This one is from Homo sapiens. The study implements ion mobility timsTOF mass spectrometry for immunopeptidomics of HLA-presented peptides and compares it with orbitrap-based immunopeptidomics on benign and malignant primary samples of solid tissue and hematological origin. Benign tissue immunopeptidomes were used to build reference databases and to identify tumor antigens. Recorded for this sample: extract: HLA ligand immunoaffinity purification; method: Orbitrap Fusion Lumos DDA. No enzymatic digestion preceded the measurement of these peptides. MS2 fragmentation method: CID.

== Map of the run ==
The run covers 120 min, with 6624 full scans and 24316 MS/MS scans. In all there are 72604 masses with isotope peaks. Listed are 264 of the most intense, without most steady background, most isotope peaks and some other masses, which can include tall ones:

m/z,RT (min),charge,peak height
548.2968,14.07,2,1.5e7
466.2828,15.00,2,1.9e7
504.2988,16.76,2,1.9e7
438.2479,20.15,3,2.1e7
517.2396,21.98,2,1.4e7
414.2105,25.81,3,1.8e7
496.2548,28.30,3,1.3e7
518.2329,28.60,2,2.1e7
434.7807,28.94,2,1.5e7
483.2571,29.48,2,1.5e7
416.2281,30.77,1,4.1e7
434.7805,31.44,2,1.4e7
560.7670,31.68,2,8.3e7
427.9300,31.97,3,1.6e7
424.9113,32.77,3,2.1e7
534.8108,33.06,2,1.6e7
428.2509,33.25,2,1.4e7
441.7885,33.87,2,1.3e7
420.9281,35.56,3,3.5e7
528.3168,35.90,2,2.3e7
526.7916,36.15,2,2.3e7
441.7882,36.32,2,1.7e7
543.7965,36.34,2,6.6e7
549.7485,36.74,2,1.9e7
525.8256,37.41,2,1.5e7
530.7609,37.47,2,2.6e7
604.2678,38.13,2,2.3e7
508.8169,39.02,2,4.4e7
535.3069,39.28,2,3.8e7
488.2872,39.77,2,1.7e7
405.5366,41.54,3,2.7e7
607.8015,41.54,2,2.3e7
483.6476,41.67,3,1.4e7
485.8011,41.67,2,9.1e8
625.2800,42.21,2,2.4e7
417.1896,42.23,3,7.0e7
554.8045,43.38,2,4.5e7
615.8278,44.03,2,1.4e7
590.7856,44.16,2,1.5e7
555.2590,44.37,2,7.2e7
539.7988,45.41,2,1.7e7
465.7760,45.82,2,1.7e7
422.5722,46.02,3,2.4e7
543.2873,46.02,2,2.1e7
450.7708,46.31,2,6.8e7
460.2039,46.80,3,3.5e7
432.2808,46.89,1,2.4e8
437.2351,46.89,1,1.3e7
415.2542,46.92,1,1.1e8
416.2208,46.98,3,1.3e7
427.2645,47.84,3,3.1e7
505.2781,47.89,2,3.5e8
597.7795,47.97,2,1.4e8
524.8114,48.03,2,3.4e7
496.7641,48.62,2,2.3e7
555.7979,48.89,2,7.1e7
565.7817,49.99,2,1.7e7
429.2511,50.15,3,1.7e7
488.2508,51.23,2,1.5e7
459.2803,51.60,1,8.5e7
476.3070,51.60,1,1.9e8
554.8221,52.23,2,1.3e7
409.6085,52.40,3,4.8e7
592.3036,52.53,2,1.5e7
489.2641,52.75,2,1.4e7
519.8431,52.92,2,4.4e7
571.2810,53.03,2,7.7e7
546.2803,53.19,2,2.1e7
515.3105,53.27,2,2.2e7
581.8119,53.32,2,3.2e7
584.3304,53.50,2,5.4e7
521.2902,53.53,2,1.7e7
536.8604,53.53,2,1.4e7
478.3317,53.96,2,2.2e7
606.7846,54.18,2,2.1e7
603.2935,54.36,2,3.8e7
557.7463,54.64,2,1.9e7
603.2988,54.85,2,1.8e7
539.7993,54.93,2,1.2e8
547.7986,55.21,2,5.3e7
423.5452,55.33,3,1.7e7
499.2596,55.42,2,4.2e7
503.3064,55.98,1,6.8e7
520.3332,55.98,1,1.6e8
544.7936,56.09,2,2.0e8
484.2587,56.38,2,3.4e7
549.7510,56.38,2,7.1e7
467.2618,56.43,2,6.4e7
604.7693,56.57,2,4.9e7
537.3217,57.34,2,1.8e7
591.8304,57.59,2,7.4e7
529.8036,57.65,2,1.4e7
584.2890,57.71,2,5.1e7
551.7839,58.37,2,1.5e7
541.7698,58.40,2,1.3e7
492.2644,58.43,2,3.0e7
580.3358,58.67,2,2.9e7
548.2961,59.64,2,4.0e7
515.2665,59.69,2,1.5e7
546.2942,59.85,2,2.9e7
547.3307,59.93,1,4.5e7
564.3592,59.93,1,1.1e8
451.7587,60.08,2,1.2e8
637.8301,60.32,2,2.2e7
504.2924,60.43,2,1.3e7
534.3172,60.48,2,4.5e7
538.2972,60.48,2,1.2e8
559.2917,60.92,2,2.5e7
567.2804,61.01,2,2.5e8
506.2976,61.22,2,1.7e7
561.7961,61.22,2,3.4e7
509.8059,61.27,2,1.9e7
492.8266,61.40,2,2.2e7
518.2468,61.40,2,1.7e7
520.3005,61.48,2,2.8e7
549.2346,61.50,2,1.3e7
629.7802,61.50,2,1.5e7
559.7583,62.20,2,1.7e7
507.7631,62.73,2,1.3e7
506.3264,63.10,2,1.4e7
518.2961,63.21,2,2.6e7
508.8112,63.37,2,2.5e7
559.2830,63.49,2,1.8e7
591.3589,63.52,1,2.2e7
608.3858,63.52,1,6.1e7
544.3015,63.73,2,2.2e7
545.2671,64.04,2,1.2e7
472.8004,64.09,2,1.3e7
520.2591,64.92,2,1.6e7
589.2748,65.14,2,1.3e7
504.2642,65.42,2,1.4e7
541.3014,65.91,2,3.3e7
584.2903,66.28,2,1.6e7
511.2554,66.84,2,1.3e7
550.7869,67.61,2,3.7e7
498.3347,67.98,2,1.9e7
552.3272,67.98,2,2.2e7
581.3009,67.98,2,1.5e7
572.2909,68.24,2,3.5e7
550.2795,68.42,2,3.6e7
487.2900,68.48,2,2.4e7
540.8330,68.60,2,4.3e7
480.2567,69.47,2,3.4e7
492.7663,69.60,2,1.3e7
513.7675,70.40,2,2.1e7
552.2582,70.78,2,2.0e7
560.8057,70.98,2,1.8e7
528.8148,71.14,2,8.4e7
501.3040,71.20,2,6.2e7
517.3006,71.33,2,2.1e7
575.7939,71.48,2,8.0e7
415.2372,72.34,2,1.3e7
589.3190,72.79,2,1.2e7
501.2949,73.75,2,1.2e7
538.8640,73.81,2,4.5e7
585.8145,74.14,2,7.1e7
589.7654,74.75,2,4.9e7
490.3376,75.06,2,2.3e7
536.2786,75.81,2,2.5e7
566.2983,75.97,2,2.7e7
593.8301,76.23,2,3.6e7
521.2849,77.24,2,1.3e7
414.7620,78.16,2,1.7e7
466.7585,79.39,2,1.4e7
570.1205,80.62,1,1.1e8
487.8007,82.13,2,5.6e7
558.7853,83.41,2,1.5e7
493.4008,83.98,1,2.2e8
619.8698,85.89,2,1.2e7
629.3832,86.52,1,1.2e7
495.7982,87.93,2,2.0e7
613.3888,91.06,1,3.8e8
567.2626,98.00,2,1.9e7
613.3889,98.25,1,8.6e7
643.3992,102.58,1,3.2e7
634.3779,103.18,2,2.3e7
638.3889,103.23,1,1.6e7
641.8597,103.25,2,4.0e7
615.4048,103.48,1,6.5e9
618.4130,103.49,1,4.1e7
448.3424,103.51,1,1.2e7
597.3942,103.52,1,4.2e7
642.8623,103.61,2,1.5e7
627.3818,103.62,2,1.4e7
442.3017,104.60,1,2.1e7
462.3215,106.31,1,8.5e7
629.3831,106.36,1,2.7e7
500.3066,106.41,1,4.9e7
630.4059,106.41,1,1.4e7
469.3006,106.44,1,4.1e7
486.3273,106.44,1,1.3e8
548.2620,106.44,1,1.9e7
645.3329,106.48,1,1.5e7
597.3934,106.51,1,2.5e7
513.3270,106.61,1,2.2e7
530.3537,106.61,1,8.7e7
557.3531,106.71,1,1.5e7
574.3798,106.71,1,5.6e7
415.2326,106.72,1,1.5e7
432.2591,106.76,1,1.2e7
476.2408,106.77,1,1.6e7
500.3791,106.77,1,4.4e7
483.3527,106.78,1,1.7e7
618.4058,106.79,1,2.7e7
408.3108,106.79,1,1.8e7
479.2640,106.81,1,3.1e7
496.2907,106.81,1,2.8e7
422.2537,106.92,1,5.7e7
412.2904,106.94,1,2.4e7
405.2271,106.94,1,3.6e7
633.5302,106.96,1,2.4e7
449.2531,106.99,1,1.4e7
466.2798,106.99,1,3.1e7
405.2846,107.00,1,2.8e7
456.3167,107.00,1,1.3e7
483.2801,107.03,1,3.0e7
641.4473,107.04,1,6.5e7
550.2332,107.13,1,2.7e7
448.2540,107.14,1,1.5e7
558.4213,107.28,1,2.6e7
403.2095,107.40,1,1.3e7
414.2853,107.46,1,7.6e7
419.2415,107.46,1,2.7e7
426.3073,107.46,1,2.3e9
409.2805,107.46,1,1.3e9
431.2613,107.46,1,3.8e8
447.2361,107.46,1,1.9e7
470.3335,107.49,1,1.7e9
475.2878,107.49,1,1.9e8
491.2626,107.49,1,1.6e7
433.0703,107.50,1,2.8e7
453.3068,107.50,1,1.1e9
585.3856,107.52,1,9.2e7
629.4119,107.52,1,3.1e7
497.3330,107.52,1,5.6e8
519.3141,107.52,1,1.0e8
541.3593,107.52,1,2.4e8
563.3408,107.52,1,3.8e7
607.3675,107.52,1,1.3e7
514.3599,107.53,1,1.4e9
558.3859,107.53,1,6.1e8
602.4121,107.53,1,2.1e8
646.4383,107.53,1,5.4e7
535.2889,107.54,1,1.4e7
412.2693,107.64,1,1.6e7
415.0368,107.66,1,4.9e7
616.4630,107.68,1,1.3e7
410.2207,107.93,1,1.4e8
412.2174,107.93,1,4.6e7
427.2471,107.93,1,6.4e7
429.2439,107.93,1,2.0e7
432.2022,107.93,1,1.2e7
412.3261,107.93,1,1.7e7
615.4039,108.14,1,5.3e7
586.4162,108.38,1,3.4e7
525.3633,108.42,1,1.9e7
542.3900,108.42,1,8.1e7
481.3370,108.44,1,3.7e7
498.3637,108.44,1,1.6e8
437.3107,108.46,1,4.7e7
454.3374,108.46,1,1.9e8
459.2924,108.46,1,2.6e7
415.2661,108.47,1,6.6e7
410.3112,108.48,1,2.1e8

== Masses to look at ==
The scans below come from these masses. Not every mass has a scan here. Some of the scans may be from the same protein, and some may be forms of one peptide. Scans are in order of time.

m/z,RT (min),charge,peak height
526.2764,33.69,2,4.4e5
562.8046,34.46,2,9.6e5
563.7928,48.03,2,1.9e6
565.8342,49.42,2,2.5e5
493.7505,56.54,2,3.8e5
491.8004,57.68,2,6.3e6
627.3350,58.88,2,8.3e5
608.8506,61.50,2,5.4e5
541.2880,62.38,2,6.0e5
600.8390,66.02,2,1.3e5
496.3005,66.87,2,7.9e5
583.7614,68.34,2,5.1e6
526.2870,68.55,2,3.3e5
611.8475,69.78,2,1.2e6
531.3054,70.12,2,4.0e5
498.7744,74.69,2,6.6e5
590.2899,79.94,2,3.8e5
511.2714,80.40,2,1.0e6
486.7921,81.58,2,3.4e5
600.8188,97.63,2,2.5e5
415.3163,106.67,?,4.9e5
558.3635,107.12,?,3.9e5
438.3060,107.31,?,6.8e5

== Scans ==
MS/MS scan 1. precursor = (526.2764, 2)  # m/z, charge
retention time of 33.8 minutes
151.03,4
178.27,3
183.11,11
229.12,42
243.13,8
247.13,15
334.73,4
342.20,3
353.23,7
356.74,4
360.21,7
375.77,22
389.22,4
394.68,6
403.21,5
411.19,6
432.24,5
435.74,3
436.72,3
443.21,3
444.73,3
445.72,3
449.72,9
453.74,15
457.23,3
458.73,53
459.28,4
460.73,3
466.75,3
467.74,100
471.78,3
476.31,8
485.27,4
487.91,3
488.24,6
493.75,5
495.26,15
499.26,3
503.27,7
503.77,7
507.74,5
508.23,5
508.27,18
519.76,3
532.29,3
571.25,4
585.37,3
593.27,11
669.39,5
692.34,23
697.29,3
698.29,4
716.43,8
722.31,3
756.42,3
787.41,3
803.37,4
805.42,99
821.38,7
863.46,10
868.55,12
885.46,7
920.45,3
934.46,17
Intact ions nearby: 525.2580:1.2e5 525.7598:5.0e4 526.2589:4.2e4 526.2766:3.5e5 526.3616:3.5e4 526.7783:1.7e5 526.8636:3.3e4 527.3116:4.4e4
Interpretation: TSM[Oxidation]TRVIEV
Chance of being right: 0.99
Source protein: Dolichyl-diphosphooligosaccharide--protein glycosyltransferase subunit 1 (RPN1, P04843)
Fragment ions: 467.74 [b8^2] | 805.42 [b7] | 458.73 [b8-18^2] | 229.12 [y2-18] | 692.34 [b6] | 934.46 [b8] | 247.13 [y2] | 593.27 [b5] | 863.46 [y7] | 243.13 [int(IE)] | 716.43 [y6] | 360.21 [y3] | 403.21 [b7^2] | 432.24 [y7^2] | 459.28 [y4] | 787.41 [b7-18] | 342.20 [y3-18] | 466.75 [y8-18^2]

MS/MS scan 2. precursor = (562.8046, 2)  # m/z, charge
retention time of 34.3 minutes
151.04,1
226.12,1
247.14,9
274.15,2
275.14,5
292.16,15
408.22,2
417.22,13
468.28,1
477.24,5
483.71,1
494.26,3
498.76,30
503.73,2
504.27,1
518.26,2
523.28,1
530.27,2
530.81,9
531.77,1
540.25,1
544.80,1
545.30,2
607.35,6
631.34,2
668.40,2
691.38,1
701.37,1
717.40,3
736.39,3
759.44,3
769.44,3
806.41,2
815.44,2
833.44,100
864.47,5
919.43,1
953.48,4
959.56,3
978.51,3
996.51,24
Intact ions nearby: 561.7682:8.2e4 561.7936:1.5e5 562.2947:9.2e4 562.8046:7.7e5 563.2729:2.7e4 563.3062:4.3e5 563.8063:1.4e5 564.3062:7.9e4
Interpretation: KYPEIKSLM[Oxidation]
Chance of being right: 0.99
Source protein: Sphingolipid delta(4)-desaturase DES1 (DEGS1, O15121)
Fragment ions: 833.44 [y7] | 498.76 [y8^2] | 996.51 [y8] | 292.16 [b2] | 417.22 [y7^2] | 530.81 [parent-64^2] | 607.35 [y5] | 477.24 [y4-17] | 275.14 [b2-17] | 736.39 [y6] | 494.26 [y4] | 769.44 [y7-64] | 959.56 [b8] | 759.44 [b6] | 631.34 [b5] | 668.40 [int(PEIKSL)] | 518.26 [b4] | 274.15 [b2-18] | 815.44 [y7-18] | 408.22 [y7-18^2] | 468.28 [int(PEIK)]

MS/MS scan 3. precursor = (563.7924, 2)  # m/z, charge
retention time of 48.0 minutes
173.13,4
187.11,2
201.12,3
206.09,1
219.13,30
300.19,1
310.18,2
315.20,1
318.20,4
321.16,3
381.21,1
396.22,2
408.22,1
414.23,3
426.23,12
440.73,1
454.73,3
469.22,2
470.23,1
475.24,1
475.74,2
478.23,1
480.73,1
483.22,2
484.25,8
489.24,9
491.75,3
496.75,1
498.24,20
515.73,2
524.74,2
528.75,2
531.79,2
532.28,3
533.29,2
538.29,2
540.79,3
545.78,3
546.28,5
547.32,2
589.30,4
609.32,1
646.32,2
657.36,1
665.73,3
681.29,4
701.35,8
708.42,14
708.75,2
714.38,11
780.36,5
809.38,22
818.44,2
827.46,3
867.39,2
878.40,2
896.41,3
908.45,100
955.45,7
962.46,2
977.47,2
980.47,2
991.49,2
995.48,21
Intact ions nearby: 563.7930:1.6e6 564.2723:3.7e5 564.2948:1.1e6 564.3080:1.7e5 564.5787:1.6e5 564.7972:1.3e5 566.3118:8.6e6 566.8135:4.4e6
Interpretation: KPAEYGYVSL
Chance of being right: 0.99
Source protein: CCAAT/enhancer-binding protein beta (CEBPB, P17676)
Fragment ions: 908.45 [b8] | 219.13 [y2] | 809.38 [b7] | 995.48 [b9] | 498.24 [b9^2] | 426.23 [b4] | 489.24 [b9-18^2] | 701.35 [y6] | 589.30 [b5] | 681.29 [int(PAEYGY)] | 318.20 [y3] | 201.12 [y2-18] | 454.73 [b8^2] | 187.11 [int(VS)] | 977.47 [b9-18] | 483.22 [int(YGYV)] | 646.32 [b6] | 538.29 [y5] | 980.47 [y9-18] | 300.19 [y3-18] | 408.22 [b4-18]

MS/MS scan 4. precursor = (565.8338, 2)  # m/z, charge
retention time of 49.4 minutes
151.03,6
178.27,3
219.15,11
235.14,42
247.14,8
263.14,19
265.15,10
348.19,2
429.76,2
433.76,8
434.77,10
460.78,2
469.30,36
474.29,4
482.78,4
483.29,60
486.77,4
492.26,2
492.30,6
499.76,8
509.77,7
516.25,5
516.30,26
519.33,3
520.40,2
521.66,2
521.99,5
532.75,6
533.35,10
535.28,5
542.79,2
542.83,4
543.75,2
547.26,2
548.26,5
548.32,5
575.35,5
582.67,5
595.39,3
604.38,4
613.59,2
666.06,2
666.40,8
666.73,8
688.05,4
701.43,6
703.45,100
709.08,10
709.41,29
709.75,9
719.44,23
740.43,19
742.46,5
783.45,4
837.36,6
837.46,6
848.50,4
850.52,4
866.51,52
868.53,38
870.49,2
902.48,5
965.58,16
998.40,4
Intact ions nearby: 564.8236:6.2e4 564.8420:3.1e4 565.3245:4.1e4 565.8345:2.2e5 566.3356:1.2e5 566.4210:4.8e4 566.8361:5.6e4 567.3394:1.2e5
Interpretation: VYKKSIFVF
Chance of being right: 0.99
Source protein: NADH dehydrogenase [ubiquinone] 1 beta subcomplex subunit 6 (NDUFB6, O95139)
Fragment ions: 483.29 [b8^2] | 866.51 [b7] | 235.14 [a2] | 868.53 [y7] | 516.30 [y8^2] | 719.44 [b6] | 740.43 [y6] | 263.14 [b2] | 965.58 [b8] | 434.77 [y7^2] | 265.15 [y2] | 247.14 [y2-18] | 433.76 [b7^2] | 701.43 [b6-18] | 850.52 [y7-18] | 848.50 [b7-18] | 474.29 [b8-18^2] | 519.33 [b4] | 348.19 [int(SIF)]

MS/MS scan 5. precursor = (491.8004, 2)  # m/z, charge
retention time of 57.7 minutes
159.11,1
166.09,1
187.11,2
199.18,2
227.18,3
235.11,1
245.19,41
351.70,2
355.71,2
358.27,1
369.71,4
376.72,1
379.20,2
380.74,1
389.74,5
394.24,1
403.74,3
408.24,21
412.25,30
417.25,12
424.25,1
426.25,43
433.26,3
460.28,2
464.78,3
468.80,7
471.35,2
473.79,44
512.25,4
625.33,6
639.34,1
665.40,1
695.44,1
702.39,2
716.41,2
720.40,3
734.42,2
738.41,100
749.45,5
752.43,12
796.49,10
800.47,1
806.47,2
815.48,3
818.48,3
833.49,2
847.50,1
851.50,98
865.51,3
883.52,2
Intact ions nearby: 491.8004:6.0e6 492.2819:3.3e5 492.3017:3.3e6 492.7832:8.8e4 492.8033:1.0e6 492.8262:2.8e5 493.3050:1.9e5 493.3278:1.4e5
Interpretation: VSTSHLLIL
Chance of being right: 0.99
Source protein: Dolichyl-diphosphooligosaccharide--protein glycosyltransferase subunit 1 (RPN1, P04843)
Fragment ions: 738.41 [b7] | 851.50 [b8] | 426.25 [b8^2] | 245.19 [y2] | 417.25 [b8-18^2] | 796.49 [y7] | 625.33 [b6] | 389.74 [y7-18^2] | 369.71 [b7^2] | 512.25 [b5] | 865.51 [y8-18] | 227.18 [y2-18] | 433.26 [y8-18^2] | 720.40 [b7-18] | 883.52 [y8] | 833.49 [b8-18] | 187.11 [b2] | 471.35 [y4] | 695.44 [y6] | 358.27 [y3] | 159.11 [a2]

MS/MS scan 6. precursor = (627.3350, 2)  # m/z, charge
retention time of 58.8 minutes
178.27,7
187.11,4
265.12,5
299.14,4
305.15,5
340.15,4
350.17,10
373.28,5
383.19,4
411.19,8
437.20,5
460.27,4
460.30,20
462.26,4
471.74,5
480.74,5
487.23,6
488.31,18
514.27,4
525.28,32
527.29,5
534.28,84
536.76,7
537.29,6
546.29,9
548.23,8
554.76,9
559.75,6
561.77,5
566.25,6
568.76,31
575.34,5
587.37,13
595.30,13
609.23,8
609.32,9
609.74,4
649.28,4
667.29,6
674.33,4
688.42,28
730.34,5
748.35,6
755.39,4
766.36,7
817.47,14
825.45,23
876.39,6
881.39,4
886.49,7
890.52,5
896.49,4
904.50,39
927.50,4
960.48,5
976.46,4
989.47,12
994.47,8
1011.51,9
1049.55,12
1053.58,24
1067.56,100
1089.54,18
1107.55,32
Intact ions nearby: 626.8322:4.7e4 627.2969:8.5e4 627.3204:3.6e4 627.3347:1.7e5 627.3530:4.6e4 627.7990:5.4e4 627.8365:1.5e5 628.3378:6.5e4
Interpretation: SVYSETVDLIK
Chance of being right: 0.99
Source protein: AF4/FMR2 family member 1 (AFF1, P51825)
Fragment ions: 1067.56 [y9] | 534.28 [y9^2] | 904.50 [y8] | 525.28 [y9-18^2] | 1107.55 [b10] | 688.42 [y6] | 488.31 [y4] | 1089.54 [b10-18] | 817.47 [y7] | 587.37 [y5] | 1049.55 [y9-18] | 350.17 [b3] | 548.23 [b5-18] | 994.47 [b9] | 886.49 [y8-18] | 766.36 [b7] | 566.25 [b5] | 748.35 [b7-18] | 667.29 [b6] | 373.28 [y3] | 437.20 [b4] | 881.39 [b8] | 976.46 [b9-18] | 649.28 [b6-18] | 187.11 [b2]
Another precursor seems to contribute: TVYTTLIDVTK (2+), giving 462.26 [y4] | 575.34 [y5] | 890.52 [y8] | 1053.58 [y9]

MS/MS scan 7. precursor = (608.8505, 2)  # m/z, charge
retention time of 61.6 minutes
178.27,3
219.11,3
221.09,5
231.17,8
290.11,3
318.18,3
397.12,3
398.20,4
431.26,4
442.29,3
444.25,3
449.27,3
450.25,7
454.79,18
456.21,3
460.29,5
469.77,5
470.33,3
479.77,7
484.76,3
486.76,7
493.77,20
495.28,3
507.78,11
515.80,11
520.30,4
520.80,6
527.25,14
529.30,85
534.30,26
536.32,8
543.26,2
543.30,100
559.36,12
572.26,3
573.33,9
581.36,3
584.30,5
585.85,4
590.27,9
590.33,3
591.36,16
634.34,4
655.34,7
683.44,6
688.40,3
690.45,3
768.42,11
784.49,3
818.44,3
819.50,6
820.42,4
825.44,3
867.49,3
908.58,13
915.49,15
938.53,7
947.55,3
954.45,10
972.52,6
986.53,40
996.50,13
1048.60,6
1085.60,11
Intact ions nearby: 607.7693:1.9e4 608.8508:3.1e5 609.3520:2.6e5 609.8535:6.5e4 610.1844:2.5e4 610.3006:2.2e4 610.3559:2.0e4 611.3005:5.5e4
Interpretation: APTQEKIFAVL
Chance of being right: 0.99
Source protein: AF4/FMR2 family member 1 (AFF1, P51825)
Fragment ions: 543.30 [b10^2] | 986.53 [b9] | 534.30 [b10-18^2] | 493.77 [b9^2] | 915.49 [b8] | 527.25 [b5] | 1085.60 [b10] | 768.42 [b7] | 515.80 [y9-18^2] | 573.33 [y10^2] | 231.17 [y2] | 655.34 [b6] | 819.50 [y7] | 1048.60 [y9] | 584.30 [int(PTQEK)] | 460.29 [int(KIFA)] | 431.26 [y4-18] | 398.20 [b4] | 484.76 [b9-18^2] | 690.45 [y6] | 318.18 [int(FAV)] | 449.27 [y4] | 456.21 [int(PTQE)] | 947.55 [y8] | 219.11 [int(FA)]

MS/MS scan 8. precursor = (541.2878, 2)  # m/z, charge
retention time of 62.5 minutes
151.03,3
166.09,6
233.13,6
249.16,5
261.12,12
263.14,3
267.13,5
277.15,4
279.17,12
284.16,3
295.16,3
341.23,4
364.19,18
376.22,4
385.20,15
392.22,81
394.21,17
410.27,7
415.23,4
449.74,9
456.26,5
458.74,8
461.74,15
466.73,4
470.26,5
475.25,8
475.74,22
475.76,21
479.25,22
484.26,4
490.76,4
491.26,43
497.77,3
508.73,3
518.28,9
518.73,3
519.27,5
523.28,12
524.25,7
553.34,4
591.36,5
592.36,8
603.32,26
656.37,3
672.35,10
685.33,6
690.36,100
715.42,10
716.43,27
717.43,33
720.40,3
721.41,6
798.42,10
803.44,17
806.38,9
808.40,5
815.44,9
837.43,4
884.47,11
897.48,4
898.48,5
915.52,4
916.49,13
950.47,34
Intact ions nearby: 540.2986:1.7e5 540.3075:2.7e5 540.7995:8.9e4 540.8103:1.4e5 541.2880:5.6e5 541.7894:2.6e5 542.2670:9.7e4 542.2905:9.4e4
Interpretation: RAIDFSPYL
Chance of being right: 0.99
Source protein: CCAAT/enhancer-binding protein beta (CEBPB, P17676)
Fragment ions: 690.36 [b6] | 392.22 [y3] | 950.47 [b8] | 603.32 [b5] | 475.74 [b8^2] | 479.25 [y4] | 394.21 [b7^2] | 385.20 [b7-18^2] | 261.12 [int(PY)] | 672.35 [b6-18] | 233.13 [int(PY-28)] | 456.26 [b4] | 341.23 [b3] | 466.73 [b8-18^2] | 277.15 [y2-18] | 295.16 [y2]

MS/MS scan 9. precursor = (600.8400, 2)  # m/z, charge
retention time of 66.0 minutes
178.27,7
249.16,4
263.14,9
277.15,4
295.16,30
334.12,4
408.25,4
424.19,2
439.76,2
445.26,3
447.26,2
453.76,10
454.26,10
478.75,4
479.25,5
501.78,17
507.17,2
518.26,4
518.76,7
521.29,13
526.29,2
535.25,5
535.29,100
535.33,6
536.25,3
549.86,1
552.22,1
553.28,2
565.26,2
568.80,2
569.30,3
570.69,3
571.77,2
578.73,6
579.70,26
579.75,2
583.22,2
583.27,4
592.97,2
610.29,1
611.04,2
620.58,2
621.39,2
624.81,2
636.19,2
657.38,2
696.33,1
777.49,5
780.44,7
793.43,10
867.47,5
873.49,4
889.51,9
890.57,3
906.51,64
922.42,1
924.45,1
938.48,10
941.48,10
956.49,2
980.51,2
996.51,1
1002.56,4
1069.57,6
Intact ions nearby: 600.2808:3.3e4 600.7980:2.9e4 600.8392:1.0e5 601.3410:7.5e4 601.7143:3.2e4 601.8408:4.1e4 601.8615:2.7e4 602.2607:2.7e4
Interpretation: M[Oxidation]YLKQILYL
Chance of being right: 0.98
Source protein: ATP-dependent DNA helicase DDX11 (DDX11, Q96FC9) (or a close relative)
Fragment ions: 535.29 [b8^2] | 906.51 [b7] | 295.16 [y2] | 454.26 [b7^2 isotope] | 453.76 [b7^2] | 793.43 [b6] | 1069.57 [b8] | 777.49 [y6] | 535.25 [b4-17] | 408.25 [y3] | 277.15 [y2-18] | 890.57 [y7] | 424.19 [b3] | 526.29 [b8-18^2]

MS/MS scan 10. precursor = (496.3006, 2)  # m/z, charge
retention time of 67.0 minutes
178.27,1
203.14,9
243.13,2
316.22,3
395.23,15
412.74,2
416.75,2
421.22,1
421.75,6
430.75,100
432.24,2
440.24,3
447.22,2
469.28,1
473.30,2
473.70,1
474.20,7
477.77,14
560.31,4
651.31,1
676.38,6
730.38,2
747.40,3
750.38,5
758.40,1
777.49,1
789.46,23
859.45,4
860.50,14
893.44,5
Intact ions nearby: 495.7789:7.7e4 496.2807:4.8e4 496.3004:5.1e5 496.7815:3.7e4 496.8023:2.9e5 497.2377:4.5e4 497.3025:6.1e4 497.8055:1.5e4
Interpretation: RATSFLLAL
Chance of being right: 0.90
Source protein: Dolichyl-diphosphooligosaccharide--protein glycosyltransferase subunit 1 (RPN1, P04843)
Fragment ions: 430.75 [b8^2] | 789.46 [b7] | 395.23 [b7^2] | 860.50 [b8] | 203.14 [y2] | 421.75 [b8-18^2] | 676.38 [b6] | 316.22 [y3]

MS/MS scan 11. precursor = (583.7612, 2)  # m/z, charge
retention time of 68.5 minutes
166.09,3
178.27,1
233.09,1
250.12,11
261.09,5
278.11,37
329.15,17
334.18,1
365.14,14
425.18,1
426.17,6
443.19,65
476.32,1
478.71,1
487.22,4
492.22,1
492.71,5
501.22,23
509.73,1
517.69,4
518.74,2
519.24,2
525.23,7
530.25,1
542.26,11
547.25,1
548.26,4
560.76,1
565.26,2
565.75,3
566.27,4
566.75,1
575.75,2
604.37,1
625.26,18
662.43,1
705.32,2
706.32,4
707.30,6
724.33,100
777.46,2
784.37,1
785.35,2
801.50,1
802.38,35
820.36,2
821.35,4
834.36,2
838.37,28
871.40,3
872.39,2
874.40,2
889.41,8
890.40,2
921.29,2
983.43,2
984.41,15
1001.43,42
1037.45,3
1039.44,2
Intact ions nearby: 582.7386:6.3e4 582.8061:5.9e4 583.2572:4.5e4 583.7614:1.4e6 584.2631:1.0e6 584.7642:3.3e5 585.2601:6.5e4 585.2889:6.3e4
Interpretation: NYSPYVNYF
Chance of being right: 0.99
Source protein: Probable C-mannosyltransferase DPY19L4 (DPY19L4, Q7Z388)
Fragment ions: 724.33 [b6] | 443.19 [y3] | 1001.43 [b8] | 278.11 [b2] | 802.38 [y6] | 838.37 [b7] | 625.26 [b5] | 329.15 [y2] | 984.41 [b8-17] | 365.14 [b3] | 250.12 [a2] | 542.26 [y4] | 889.41 [y7] | 525.23 [y4-17] | 426.17 [y3-17] | 707.30 [b6-17] | 261.09 [b2-17] | 821.35 [b7-17] | 706.32 [b6-18] | 166.09 [y1] | 871.40 [y7-18] | 983.43 [b8-18] | 820.36 [b7-18] | 785.35 [y6-17] | 872.39 [y7-17] | 705.32 [y5] | 425.18 [y3-18]

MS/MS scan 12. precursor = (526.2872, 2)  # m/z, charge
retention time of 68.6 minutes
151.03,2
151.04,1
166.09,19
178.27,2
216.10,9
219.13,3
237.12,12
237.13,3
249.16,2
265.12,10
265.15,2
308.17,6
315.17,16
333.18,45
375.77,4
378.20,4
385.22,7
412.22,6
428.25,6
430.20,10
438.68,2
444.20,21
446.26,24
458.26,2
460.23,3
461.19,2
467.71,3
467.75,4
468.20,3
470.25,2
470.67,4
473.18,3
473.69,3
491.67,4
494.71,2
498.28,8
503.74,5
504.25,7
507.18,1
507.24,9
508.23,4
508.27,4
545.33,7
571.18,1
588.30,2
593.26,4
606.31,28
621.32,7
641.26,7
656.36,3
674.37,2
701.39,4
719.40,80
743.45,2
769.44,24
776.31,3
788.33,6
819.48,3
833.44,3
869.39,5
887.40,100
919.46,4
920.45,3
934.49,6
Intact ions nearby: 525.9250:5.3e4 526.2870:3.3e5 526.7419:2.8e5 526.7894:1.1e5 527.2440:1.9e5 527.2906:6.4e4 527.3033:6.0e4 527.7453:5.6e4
Interpretation: TYLEVINTV
Chance of being right: 0.99
Source protein: Sphingolipid delta(4)-desaturase DES1 (DEGS1, O15121)
Fragment ions: 719.40 [b6] | 333.18 [y3] | 606.31 [b5] | 446.26 [y4] | 769.44 [y7-18] | 315.17 [y3-18] | 237.12 [a2] | 265.12 [b2] | 507.24 [b4] | 216.10 [int(NT)] | 545.33 [y5] | 934.49 [b8] | 428.25 [y4-18] | 378.20 [b3] | 701.39 [b6-18] | 833.44 [b7] | 219.13 [y2] | 656.36 [y6-18] | 674.37 [y6] | 588.30 [b5-18]

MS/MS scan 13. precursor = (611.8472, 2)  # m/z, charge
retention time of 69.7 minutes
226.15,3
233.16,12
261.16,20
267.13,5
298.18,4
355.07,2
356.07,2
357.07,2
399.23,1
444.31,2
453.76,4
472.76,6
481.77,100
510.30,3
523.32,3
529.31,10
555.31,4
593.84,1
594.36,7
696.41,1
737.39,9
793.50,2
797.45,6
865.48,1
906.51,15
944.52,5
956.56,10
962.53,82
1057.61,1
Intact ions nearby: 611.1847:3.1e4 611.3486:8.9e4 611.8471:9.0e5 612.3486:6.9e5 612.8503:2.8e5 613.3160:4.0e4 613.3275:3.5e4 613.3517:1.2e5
Interpretation: IFPKPPLYTF
Chance of being right: 0.99
Source protein: Zinc finger protein 518A (ZNF518A, Q6AHZ1)
Fragment ions: 481.77 [y8^2] | 962.53 [y8] | 261.16 [b2] | 233.16 [a2] | 956.56 [b8] | 529.31 [b9^2] | 737.39 [y6] | 472.76 [y8-18^2] | 944.52 [y8-18] | 267.13 [y2] | 555.31 [y9^2] | 226.15 [int(PK)] | 793.50 [b7] | 1057.61 [b9] | 696.41 [int(PKPPLY)] | 865.48 [y7]

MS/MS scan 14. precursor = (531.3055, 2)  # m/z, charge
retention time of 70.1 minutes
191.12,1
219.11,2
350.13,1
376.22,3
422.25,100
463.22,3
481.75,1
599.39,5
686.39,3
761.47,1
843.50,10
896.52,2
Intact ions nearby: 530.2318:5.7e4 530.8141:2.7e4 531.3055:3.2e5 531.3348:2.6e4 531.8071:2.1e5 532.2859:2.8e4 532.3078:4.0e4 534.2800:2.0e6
Interpretation: AFPEKIPLF
Chance of being right: 0.90
Source protein: AF4/FMR2 family member 1 (AFF1, P51825)
Fragment ions: 422.25 [y7^2] | 843.50 [y7] | 376.22 [y3] | 686.39 [b6] | 219.11 [b2] | 896.52 [b8] | 191.12 [a2]

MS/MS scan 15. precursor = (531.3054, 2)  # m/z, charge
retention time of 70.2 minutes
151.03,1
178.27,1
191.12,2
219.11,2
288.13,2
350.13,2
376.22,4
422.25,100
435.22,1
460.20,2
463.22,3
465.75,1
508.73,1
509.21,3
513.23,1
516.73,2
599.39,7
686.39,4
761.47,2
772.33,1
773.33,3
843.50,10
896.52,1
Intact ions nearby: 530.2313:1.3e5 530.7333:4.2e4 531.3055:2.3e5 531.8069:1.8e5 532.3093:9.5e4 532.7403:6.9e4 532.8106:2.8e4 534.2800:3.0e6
The same precursor as scan 14 and at about the same time. The peaks in common include that scan's b2, b6, b8, y3, y7 and y7^2.
Interpretation: AFPEKIPLF
Chance of being right: 0.90
Source protein: AF4/FMR2 family member 1 (AFF1, P51825)
Fragment ions: 422.25 [y7^2] | 843.50 [y7] | 686.39 [b6] | 376.22 [y3] | 191.12 [a2] | 219.11 [b2] | 896.52 [b8]

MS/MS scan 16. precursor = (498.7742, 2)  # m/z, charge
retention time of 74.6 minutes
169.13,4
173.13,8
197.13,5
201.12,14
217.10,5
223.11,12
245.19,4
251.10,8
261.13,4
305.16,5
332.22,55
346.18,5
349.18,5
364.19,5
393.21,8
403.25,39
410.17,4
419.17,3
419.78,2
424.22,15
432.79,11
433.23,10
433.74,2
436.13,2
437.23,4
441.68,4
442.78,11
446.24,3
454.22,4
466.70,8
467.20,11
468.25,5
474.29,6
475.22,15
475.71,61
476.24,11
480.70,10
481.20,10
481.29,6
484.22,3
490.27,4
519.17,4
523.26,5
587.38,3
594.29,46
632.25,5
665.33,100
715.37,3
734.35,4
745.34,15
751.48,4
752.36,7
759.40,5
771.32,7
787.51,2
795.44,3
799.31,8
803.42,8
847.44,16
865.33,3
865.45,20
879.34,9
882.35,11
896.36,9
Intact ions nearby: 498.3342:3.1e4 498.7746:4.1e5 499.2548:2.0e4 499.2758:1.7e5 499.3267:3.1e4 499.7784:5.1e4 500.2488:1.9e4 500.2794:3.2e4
Interpretation: VYM[Oxidation]LAASLL
Chance of being right: 0.99
Source protein: Sphingolipid delta(4)-desaturase DES1 (DEGS1, O15121)
Fragment ions: 665.33 [b6] | 332.22 [y3] | 594.29 [b5] | 403.25 [y4] | 865.45 [b8] | 847.44 [b8-18] | 201.12 [int(SL)] | 173.13 [int(SL-28)] | 752.36 [b7] | 474.29 [y5] | 523.26 [b4] | 346.18 [b3-64] | 245.19 [y2] | 734.35 [b7-18] | 410.17 [b3] | 587.38 [y6]

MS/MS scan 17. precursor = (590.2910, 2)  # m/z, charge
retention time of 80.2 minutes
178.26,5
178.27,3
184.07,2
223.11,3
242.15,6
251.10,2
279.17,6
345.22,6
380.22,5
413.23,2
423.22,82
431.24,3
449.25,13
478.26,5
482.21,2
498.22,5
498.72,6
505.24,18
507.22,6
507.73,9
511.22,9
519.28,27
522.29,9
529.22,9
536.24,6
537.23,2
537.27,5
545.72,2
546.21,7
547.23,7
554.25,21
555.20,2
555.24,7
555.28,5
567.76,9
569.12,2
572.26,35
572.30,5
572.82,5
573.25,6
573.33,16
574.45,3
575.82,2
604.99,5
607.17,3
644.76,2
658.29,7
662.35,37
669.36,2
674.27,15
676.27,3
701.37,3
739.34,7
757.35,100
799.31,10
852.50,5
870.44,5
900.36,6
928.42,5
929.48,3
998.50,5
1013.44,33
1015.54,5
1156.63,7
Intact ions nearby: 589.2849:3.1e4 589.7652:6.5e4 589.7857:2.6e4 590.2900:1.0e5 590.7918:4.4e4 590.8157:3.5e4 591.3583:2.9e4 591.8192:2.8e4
Interpretation: SYPYFVIQY
Chance of being right: 0.99
Source protein: Protein mono-ADP-ribosyltransferase TIPARP (TIPARP, Q7Z3E1)
Fragment ions: 757.35 [b6] | 423.22 [y3] | 511.22 [b4] | 522.29 [y4] | 658.29 [b5] | 739.34 [b6-18] | 870.44 [b7] | 998.50 [b8] | 223.11 [a2] | 929.48 [y7] | 669.36 [y5] | 251.10 [b2]
Another precursor seems to contribute: LYLEPQGTLF (2+), giving 279.17 [y2] | 380.22 [y3] | 519.28 [b4] | 662.35 [y6] | 1015.54 [b9]

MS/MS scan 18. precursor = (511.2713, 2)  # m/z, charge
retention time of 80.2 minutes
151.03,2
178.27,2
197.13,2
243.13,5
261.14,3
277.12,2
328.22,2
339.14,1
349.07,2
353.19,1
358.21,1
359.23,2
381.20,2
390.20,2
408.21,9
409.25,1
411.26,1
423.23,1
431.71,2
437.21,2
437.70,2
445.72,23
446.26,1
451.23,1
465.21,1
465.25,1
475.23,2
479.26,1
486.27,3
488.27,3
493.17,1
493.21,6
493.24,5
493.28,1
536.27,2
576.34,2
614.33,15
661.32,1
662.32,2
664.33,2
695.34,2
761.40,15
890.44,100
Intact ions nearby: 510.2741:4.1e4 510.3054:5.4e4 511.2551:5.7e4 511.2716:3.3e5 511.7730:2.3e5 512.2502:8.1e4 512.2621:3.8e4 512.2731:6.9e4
Interpretation: LPFQQFEI
Chance of being right: 0.99
Source protein: Ectonucleoside triphosphate diphosphohydrolase 1 (ENTPD1, P49961)
Fragment ions: 890.44 [b7] | 614.33 [b5] | 761.40 [b6] | 408.21 [y3] | 243.13 [y2-18] | 261.14 [y2] | 486.27 [b4] | 277.12 [int(FE)] | 664.33 [y5] | 390.20 [y3-18] | 536.27 [y4] | 358.21 [b3]

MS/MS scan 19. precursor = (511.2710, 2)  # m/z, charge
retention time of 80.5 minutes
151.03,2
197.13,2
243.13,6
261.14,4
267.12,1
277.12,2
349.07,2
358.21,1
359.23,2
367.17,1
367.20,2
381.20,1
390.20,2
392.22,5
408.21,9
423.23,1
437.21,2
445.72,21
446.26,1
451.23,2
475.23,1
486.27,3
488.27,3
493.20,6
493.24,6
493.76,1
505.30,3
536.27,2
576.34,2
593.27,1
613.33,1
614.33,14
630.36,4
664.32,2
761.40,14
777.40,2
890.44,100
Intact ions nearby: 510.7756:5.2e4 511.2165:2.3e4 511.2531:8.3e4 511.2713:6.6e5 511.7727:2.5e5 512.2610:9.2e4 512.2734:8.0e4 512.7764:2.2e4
The same precursor as scan 18 and at about the same time. Recurring here: scan 18's b4, b5, b6, b7, y2, y3, y4 and y5.
Interpretation: LPFQQFEI
Chance of being right: 0.99
Source protein: Ectonucleoside triphosphate diphosphohydrolase 1 (ENTPD1, P49961)
Fragment ions: 890.44 [b7] | 761.40 [b6] | 614.33 [b5] | 408.21 [y3] | 243.13 [y2-18] | 261.14 [y2] | 486.27 [b4] | 664.32 [y5] | 536.27 [y4] | 390.20 [y3-18] | 277.12 [int(FE)] | 358.21 [b3]

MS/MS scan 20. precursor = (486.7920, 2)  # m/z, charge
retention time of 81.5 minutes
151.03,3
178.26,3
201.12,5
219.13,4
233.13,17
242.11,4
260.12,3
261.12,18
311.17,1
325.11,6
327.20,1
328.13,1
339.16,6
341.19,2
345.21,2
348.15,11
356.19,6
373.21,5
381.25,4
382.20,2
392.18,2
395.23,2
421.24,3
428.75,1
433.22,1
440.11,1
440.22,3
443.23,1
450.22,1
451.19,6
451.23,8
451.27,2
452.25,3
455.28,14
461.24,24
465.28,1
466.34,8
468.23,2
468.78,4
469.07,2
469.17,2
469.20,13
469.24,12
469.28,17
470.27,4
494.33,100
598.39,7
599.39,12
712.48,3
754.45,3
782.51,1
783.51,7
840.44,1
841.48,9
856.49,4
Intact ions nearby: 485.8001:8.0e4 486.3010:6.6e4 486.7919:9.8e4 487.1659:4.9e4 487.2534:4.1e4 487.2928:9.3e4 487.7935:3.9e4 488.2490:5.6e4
Interpretation: LPIGIPYSI
Chance of being right: 0.99
Source protein: Sphingolipid delta(4)-desaturase DES1 (DEGS1, O15121)
Fragment ions: 494.33 [b5] | 461.24 [y4-18] | 348.15 [int(PYS)] | 841.48 [b8] | 466.34 [a5] | 201.12 [y2-18] | 219.13 [y2] | 381.25 [b4] | 754.45 [b7] | 382.20 [y3]

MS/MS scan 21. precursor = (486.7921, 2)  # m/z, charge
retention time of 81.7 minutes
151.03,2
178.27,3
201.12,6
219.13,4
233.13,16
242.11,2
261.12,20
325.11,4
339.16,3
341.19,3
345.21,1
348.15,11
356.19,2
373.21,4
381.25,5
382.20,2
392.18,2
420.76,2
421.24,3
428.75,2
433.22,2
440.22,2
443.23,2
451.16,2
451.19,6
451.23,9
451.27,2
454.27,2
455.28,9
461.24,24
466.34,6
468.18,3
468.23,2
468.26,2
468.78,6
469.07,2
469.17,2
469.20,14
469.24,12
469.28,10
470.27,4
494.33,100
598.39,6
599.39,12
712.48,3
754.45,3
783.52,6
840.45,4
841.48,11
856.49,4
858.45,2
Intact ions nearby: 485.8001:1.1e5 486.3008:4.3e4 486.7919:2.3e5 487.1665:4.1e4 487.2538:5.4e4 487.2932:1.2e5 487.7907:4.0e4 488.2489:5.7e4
Same precursor as scan 20 and at about the same time. Shared peaks include that scan's b4, b5, b7, b8, y2 and y3.
Interpretation: LPIGIPYSI
Chance of being right: 0.99
Source protein: Sphingolipid delta(4)-desaturase DES1 (DEGS1, O15121)
Fragment ions: 494.33 [b5] | 461.24 [y4-18] | 261.12 [int(PY)] | 233.13 [int(PY-28)] | 348.15 [int(PYS)] | 841.48 [b8] | 466.34 [a5] | 201.12 [y2-18] | 381.25 [b4] | 219.13 [y2] | 754.45 [b7] | 382.20 [y3]

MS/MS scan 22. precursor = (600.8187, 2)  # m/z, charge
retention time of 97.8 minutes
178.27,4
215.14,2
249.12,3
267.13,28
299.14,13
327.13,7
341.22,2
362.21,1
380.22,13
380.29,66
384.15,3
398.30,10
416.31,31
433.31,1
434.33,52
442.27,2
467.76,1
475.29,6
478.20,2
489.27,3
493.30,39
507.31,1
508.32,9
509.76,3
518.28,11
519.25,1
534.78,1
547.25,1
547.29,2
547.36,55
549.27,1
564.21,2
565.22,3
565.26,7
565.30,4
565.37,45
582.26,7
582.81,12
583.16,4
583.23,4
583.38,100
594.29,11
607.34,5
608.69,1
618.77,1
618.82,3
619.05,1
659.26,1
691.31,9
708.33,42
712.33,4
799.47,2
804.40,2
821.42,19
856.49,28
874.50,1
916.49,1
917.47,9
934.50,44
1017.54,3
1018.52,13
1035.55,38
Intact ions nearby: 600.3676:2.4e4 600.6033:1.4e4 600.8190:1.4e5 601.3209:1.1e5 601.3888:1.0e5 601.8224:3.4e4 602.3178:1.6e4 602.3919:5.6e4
Interpretation: YYGPLNLLTF
Chance of being right: 0.99
Source protein: Sphingolipid delta(4)-desaturase DES1 (DEGS1, O15121)
Fragment ions: 934.50 [b8] | 708.33 [b6] | 493.30 [y4] | 1035.55 [b9] | 856.49 [y8-18] | 267.13 [y2] | 821.42 [b7] | 380.22 [y3] | 1018.52 [b9-17] | 299.14 [a2] | 594.29 [b5] | 917.47 [b8-17] | 691.31 [b6-17] | 327.13 [b2] | 475.29 [y4-18] | 607.34 [y5] | 384.15 [b3] | 1017.54 [b9-18] | 249.12 [y2-18] | 215.14 [int(LT)] | 341.22 [int(LNL)] | 799.47 [y7-18] | 442.27 [int(NLLT)] | 362.21 [y3-18] | 874.50 [y8] | 916.49 [b8-18]

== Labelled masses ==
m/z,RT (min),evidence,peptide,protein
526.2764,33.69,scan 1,TSM[Oxidation]TRVIEV,RPN1
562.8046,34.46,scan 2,KYPEIKSLM[Oxidation],DEGS1
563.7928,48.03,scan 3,KPAEYGYVSL,CEBPB
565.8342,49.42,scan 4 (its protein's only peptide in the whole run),VYKKSIFVF,NDUFB6 (rests on one peptide)
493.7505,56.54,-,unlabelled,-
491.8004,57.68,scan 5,VSTSHLLIL,RPN1
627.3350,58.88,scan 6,SVYSETVDLIK,AFF1
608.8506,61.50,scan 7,APTQEKIFAVL,AFF1
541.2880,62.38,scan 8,RAIDFSPYL,CEBPB
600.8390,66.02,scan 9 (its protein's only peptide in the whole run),M[Oxidation]YLKQILYL,DDX11 (or a close relative) (rests on one peptide)
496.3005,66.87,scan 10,RATSFLLAL,RPN1
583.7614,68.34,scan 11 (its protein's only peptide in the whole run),NYSPYVNYF,DPY19L4 (rests on one peptide)
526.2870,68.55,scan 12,TYLEVINTV,DEGS1
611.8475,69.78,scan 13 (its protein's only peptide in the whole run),IFPKPPLYTF,ZNF518A (rests on one peptide)
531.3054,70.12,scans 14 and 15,AFPEKIPLF,AFF1
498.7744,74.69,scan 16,VYM[Oxidation]LAASLL,DEGS1
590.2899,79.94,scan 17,SYPYFVIQY,TIPARP
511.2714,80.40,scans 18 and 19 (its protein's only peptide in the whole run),LPFQQFEI,ENTPD1 (rests on one peptide)
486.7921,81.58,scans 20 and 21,LPIGIPYSI,DEGS1
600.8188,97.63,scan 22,YYGPLNLLTF,DEGS1
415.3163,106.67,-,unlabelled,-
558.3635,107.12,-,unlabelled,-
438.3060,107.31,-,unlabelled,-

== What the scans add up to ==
- Scans 1, 5 and 10: 3 peptides of Dolichyl-diphosphooligosaccharide--protein glycosyltransferase subunit 1 (RPN1, P04843). These scans cover residues 65-73, 228-236 and 300-308 of its 607 residues.
- Scans 2, 12, 16, 20, 21 and 22: 5 peptides of Sphingolipid delta(4)-desaturase DES1 (DEGS1, O15121). These scans cover residues 29-37, 114-122, 183-191, 210-218 and 245-254 of its 323 residues.
- Scans 3 and 8: 2 peptides of CCAAT/enhancer-binding protein beta (CEBPB, P17676). These scans cover residues 71-79 and 133-142 of its 345 residues.
- Scans 6, 7, 14 and 15: 3 peptides of AF4/FMR2 family member 1 (AFF1, P51825). These scans cover residues 33-41, 1017-1027 and 1040-1050 of its 1210 residues.